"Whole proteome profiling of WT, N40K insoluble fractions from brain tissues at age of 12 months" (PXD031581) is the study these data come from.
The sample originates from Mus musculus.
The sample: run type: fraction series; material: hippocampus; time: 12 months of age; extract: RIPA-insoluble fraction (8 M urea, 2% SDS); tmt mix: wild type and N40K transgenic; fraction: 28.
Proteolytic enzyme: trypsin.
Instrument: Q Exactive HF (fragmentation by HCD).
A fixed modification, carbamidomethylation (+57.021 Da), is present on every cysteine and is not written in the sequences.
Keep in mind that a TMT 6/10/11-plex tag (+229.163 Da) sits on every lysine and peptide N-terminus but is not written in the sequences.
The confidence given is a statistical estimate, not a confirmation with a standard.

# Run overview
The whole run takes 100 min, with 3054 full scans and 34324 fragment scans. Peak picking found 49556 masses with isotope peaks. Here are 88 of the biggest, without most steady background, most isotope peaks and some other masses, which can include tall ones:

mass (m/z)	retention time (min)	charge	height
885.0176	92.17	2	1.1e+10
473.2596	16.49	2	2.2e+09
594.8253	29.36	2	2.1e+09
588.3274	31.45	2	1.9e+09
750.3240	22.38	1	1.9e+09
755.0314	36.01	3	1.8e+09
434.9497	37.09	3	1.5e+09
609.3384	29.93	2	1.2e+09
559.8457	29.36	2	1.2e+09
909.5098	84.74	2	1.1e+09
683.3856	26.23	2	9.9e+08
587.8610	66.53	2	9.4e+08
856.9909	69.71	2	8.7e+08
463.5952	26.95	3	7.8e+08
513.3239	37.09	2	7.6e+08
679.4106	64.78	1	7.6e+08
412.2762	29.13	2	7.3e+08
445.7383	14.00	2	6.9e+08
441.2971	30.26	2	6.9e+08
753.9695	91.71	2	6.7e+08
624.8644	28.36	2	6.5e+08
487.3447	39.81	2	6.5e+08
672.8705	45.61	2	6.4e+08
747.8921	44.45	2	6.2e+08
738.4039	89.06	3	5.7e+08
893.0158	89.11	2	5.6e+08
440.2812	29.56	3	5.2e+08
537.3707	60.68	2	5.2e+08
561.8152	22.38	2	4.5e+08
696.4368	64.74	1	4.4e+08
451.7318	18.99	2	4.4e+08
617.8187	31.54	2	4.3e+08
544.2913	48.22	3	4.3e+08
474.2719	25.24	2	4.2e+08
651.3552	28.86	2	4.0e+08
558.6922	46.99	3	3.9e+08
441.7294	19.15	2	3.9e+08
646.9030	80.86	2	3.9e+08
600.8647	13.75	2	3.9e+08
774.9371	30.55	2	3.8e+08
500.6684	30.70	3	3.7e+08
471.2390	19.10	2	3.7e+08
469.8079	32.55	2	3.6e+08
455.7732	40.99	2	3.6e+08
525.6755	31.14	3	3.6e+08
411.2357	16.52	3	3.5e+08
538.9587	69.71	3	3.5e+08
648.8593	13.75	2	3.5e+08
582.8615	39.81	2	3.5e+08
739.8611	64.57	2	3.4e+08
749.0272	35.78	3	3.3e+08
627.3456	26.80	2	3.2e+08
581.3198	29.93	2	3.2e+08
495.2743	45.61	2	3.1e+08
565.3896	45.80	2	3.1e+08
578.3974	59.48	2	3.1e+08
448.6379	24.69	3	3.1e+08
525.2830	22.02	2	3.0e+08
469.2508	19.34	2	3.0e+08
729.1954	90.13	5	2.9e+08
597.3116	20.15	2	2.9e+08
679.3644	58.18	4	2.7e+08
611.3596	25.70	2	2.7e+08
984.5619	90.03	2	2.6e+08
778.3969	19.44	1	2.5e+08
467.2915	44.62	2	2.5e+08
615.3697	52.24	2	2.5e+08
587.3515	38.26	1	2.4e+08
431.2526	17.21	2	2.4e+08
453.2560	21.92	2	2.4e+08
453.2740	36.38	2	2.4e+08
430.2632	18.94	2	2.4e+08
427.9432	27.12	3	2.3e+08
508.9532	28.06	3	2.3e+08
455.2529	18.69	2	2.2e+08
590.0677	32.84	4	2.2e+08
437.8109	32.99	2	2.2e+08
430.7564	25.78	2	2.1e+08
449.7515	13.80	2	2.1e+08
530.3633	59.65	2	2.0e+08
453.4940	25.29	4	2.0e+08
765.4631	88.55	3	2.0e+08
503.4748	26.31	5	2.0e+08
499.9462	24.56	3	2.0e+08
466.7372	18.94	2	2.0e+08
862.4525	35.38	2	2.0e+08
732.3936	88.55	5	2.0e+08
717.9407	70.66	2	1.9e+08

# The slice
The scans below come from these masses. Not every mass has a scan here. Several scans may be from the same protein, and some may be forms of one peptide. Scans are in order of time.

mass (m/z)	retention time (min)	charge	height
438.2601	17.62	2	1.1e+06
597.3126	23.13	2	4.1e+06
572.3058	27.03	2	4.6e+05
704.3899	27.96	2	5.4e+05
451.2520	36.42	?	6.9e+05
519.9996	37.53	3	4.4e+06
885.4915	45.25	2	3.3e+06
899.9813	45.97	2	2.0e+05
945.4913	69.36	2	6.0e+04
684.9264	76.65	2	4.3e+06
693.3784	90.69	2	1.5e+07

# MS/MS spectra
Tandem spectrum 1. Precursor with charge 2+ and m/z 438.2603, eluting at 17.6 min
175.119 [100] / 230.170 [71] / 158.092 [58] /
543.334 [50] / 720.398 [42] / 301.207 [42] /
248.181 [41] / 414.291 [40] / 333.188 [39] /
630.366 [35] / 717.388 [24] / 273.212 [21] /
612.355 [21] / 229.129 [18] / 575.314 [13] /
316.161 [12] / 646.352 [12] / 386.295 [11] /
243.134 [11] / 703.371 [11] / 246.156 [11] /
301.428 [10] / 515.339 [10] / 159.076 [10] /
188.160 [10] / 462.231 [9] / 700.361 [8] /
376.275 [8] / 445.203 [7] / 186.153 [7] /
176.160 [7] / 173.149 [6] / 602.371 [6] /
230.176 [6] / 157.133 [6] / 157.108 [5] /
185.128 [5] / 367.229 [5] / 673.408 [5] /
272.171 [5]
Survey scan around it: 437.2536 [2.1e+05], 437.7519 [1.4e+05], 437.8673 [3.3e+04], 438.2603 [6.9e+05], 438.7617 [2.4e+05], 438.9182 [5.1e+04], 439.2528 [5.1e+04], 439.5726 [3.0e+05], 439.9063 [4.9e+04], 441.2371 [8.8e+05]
Interpretation: no confident match

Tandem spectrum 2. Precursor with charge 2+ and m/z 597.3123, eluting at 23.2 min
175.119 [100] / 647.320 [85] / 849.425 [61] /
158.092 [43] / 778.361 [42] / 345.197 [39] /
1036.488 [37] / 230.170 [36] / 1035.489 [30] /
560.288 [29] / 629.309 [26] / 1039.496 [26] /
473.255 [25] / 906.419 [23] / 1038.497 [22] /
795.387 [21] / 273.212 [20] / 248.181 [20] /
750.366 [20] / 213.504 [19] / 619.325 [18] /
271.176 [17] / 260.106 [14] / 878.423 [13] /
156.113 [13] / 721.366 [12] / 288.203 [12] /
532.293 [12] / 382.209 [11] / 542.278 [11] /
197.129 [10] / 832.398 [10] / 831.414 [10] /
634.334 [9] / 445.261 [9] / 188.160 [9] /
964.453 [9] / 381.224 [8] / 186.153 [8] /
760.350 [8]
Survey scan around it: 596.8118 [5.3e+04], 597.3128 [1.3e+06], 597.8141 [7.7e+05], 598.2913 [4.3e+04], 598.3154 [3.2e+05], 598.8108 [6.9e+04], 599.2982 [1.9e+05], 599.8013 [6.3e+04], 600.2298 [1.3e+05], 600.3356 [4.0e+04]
Interpretation: DQSSMQLR 0.99
Protein: Probable phospholipid-transporting ATPase IIA (Atp9a, O70228)
Peaks accounted for:
158.092	y1-NH3
175.119	y1
230.170	cleaved tag
260.106	internal MQ
271.176	y2-NH3
288.203	y2
345.197	b1
445.261	a2
473.255	b2
532.293	a3
542.278	b3-H2O
560.288	b3
619.325	a4
629.309	b4-H2O
634.334	y5
647.320	b4
721.366	y6
750.366	a5
760.350	b5-H2O
778.361	b5
831.414	y7-H2O
832.398	y7-NH3
849.425	y7
878.423	a6
906.419	b6

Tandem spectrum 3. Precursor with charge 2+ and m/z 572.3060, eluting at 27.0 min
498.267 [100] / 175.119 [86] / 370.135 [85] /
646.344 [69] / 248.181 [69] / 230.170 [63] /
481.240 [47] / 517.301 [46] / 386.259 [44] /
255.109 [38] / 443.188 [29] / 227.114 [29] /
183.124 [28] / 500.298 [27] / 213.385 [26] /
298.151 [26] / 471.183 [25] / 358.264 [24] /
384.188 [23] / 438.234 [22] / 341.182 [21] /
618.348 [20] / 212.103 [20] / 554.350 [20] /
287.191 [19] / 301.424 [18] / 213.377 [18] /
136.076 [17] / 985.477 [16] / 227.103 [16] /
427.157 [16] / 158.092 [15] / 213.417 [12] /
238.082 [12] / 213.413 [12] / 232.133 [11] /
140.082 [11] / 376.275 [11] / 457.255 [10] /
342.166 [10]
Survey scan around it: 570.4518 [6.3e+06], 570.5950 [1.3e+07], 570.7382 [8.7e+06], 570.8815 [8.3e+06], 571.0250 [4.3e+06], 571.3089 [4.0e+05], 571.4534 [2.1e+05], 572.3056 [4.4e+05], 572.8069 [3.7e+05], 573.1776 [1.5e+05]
Interpretation: GVMEPPER 0.99
Protein: Capping protein inhibiting regulator of actin like (Cracdl, E9Q3M9)
Peaks accounted for:
158.092	y1-NH3
175.119	y1
230.170	cleaved tag
287.191	b1
358.264	a2
384.188	y3-NH3
386.259	b2
481.240	y4-NH3
498.267	y4
517.301	b3
618.348	a4
646.344	b4

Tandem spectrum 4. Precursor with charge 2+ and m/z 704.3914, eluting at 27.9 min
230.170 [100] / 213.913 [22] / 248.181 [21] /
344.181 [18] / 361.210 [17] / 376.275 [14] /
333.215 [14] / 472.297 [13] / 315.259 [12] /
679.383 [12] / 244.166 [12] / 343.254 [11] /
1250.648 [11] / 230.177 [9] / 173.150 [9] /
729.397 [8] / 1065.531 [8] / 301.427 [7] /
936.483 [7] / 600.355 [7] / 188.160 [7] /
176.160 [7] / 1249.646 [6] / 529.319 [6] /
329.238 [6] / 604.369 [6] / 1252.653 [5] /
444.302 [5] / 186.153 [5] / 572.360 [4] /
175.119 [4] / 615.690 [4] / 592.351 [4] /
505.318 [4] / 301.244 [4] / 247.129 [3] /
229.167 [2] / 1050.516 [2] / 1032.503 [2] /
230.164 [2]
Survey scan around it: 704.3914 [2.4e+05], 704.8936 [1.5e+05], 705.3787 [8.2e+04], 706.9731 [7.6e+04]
Interpretation: LEGAESSEK 0.99
Protein: Voltage-dependent L-type calcium channel subunit alpha-1C (Cacna1c, Q01815)
Peaks accounted for:
230.170	cleaved tag
315.259	a1
343.254	b1
376.275	y1
444.302	a2
472.297	b2
505.318	y2
529.319	b3
572.360	a4
592.351	y3
600.355	b4
679.383	y4
729.397	b5
936.483	y7
1032.503	b8
1065.531	y8

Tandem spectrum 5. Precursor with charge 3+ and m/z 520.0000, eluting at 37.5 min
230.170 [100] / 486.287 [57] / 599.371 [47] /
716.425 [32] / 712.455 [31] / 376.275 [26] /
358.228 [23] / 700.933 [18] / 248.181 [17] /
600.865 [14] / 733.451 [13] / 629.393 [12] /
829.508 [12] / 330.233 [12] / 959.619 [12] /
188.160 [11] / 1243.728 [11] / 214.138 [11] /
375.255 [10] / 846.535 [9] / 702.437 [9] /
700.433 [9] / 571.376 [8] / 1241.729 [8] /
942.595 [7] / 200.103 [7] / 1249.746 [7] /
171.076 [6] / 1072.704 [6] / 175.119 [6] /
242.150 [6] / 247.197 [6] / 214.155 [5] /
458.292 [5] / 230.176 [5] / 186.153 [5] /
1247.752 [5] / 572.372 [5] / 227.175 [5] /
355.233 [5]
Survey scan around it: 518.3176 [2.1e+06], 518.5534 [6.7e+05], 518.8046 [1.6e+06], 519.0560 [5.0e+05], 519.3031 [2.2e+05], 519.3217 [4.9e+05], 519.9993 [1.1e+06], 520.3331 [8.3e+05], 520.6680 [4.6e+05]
Interpretation: QQLLISGGRK 0.99
Protein: DmX-like protein 2 (Dmxl2, Q8BPN8)
Peaks accounted for:
214.155	internal QL-CO
227.175	internal LL
230.170	cleaved tag
242.150	internal QL
330.233	a1
355.233	internal QLL
358.228	b1
376.275	y1
458.292	a2
486.287	b2
571.376	a3
572.372	y3-NH3
599.371	b3
629.393	y4-NH3
712.455	b4
716.425	y5-NH3
733.451	y5
829.508	y6-NH3
846.535	y6
942.595	y7-NH3
959.619	y7
1072.704	y8

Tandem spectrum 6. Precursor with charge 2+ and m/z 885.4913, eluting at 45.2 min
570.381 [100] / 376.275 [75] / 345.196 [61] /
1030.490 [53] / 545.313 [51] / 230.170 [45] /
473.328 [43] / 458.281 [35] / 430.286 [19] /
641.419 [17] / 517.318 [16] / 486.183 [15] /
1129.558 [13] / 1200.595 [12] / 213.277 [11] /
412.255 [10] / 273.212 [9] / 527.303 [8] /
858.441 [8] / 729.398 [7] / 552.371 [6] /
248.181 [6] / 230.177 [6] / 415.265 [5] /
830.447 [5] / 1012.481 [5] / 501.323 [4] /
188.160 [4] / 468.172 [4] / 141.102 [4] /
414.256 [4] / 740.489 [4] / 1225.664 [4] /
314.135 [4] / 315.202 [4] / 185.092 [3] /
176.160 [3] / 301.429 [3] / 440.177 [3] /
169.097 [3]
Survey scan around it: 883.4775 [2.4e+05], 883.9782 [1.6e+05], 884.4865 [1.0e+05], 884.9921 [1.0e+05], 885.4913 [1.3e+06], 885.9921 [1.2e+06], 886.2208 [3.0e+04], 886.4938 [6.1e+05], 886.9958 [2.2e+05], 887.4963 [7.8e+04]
Interpretation: DLSPSEGDVAPPK 0.99
Protein: Capping protein inhibiting regulator of actin like (Cracdl, E9Q3M9)
Peaks accounted for:
141.102	internal AP-CO
169.097	internal AP
185.092	internal SP
230.170	cleaved tag
314.135	internal PSE
345.196	b1
376.275	y1
430.286	a2
458.281	b2
473.328	y2
486.183	internal PSEGD
517.318	a3
527.303	b3-H2O
545.313	b3
552.371	y3-H2O
570.381	y3
641.419	y4
729.398	b5
740.489	y5
830.447	a6
858.441	b6
1012.481	b8-H2O
1030.490	b8
1129.558	b9
1200.595	b10
1225.664	y10

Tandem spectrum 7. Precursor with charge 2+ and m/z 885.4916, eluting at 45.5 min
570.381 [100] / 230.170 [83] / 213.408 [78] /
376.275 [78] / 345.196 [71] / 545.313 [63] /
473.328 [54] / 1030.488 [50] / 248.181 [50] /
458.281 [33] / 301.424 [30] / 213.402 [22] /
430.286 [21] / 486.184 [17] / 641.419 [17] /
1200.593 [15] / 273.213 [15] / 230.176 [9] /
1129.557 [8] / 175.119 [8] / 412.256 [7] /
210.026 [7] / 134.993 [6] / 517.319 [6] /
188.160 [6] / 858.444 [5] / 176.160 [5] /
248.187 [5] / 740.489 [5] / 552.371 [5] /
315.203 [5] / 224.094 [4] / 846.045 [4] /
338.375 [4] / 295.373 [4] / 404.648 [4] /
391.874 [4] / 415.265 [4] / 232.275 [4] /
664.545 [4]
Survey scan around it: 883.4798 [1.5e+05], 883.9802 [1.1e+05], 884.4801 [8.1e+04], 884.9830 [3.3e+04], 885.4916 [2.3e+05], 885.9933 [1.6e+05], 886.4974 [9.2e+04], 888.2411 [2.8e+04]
Same precursor as scan 6 and at about the same time. The peaks in common include scan 6's b8, b9, b10, y1, y2, y3, y4 and y5.
Interpretation: DLSPSEGDVAPPK 0.99
Protein: Capping protein inhibiting regulator of actin like (Cracdl, E9Q3M9)
Peaks accounted for:
230.170	cleaved tag
345.196	b1
376.275	y1
430.286	a2
458.281	b2
473.328	y2
486.184	internal PSEGD
517.319	a3
545.313	b3
552.371	y3-H2O
570.381	y3
641.419	y4
740.489	y5
858.444	b6
1030.488	b8
1129.557	b9
1200.593	b10

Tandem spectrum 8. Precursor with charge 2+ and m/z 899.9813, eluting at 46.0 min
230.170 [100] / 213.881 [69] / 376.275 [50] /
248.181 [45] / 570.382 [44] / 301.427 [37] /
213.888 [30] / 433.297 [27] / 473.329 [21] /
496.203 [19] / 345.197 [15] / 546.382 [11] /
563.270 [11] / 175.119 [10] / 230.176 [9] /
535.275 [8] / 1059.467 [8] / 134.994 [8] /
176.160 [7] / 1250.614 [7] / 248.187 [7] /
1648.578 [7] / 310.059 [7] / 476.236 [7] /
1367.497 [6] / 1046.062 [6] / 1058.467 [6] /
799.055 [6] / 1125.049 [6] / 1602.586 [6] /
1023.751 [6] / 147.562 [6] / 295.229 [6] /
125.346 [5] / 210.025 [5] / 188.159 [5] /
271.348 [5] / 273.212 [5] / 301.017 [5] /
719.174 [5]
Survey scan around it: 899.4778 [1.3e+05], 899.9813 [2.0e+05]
Interpretation: DMSPPEGDVAPPK isolated at M+1 0.99
Protein: Capping protein inhibiting regulator of actin like (Cracdl, E9Q3M9)
Peaks accounted for:
230.170	cleaved tag
345.197	b1
376.275	y1
473.329	y2
476.236	b2
496.203	internal PPEGD
535.275	a3
563.270	b3
570.382	y3
1058.467	b8
1059.467	b8 M+1

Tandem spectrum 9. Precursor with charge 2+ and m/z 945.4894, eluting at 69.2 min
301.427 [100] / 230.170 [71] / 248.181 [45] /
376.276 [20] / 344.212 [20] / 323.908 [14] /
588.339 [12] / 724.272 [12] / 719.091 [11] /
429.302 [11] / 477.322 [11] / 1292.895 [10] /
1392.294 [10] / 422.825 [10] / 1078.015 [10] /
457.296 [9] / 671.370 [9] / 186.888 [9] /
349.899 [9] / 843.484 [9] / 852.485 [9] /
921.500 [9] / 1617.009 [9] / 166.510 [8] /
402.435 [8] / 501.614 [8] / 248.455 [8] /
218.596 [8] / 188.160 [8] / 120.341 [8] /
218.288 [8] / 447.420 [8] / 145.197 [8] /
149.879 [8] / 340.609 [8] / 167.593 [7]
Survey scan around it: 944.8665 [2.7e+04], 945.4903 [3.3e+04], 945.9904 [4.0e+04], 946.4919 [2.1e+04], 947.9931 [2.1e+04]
Interpretation: NIMM(+15.99)YACVNATK 0.98
Protein: DmX-like protein 2 (Dmxl2, Q8BPN8)
Peaks accounted for:
230.170	cleaved tag
344.212	b1
376.276	y1
429.302	a2
457.296	b2
477.322	y2
588.339	b3
671.370	b4-CH4SO
921.500	y6

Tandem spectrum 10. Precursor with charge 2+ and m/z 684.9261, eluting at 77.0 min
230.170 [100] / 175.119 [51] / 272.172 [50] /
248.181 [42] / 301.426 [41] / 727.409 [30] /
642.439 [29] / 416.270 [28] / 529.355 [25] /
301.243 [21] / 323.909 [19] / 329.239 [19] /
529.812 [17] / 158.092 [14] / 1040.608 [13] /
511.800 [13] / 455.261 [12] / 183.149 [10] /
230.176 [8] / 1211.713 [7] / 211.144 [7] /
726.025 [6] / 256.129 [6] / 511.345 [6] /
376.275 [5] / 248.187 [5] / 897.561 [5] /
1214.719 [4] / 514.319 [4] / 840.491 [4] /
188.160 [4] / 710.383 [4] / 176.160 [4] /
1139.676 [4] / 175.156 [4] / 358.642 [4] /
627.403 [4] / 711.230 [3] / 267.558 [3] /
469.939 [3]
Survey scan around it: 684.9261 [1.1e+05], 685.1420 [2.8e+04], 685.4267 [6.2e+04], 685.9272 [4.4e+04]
Interpretation: VSILPGTPLSR 0.99
Protein: Calcium-activated potassium channel subunit alpha-1 (Kcnma1, Q08460)
Peaks accounted for:
158.092	y1-NH3
175.119	y1
183.149	internal LP-CO
211.144	internal LP
230.170	cleaved tag
256.129	internal PGT
301.243	a1
329.239	b1
416.270	b2
455.261	y4-NH3
511.345	b3-H2O
511.800	y10-H2O++
529.355	b3
642.439	b4
710.383	y7-NH3
727.409	y7
840.491	y8
897.561	b7
1040.608	y10

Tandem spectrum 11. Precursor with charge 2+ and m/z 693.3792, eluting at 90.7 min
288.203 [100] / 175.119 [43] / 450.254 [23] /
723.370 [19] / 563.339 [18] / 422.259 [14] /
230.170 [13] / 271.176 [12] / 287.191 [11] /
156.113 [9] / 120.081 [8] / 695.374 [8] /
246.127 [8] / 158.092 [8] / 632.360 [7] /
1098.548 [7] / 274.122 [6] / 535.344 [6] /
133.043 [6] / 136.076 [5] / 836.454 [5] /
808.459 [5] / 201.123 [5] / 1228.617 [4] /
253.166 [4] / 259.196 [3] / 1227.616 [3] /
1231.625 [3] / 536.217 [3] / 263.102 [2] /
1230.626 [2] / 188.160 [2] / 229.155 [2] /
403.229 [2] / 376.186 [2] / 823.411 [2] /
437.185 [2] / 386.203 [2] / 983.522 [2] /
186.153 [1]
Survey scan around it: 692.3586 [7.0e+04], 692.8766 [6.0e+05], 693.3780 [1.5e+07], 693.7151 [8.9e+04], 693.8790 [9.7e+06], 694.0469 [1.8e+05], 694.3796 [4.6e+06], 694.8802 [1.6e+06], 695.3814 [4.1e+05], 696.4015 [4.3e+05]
Interpretation: GYICIFDIR 0.99
Protein: DmX-like protein 2 (Dmxl2, Q8BPN8)
Peaks accounted for:
120.081	imm. F
133.043	imm. C(cam)
136.076	imm. Y
158.092	y1-NH3
175.119	y1
230.170	cleaved tag
246.127	internal IC-CO
259.196	a1
263.102	internal FD
271.176	y2-NH3
274.122	internal IC
287.191	b1
288.203	y2
376.186	internal IFD
386.203	y3-NH3
403.229	y3
422.259	a2
437.185	internal YIC
450.254	b2
535.344	a3
536.217	internal CIFD
563.339	b3
695.374	a4
723.370	b4
808.459	a5
823.411	y6
836.454	b5
983.522	b6
1098.548	b7

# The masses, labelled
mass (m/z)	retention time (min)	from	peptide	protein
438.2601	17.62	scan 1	unassigned	-
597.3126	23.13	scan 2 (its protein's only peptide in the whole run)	DQSSMQLR	Atp9a (rests on one peptide)
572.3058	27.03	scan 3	GVMEPPER	Cracdl
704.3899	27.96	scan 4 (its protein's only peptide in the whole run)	LEGAESSEK	Cacna1c (rests on one peptide)
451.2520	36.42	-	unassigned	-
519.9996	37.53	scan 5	QQLLISGGRK	Dmxl2
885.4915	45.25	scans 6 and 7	DLSPSEGDVAPPK	Cracdl
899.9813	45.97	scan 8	DMSPPEGDVAPPK isolated at M+1	Cracdl
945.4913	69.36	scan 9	NIMM(+15.99)YACVNATK	Dmxl2
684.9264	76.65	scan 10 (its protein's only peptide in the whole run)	VSILPGTPLSR	Kcnma1 (rests on one peptide)
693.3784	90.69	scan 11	GYICIFDIR	Dmxl2

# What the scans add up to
- Scans 3, 6, 7 and 8: 3 peptides of Capping protein inhibiting regulator of actin like (Cracdl, E9Q3M9). These scans cover residues 455-462, 505-517 and 610-622 of its 1175 residues.
- Scans 5, 9 and 11: 3 peptides of DmX-like protein 2 (Dmxl2, Q8BPN8). These scans cover residues 561-572 and 2908-2926 of its 3032 residues.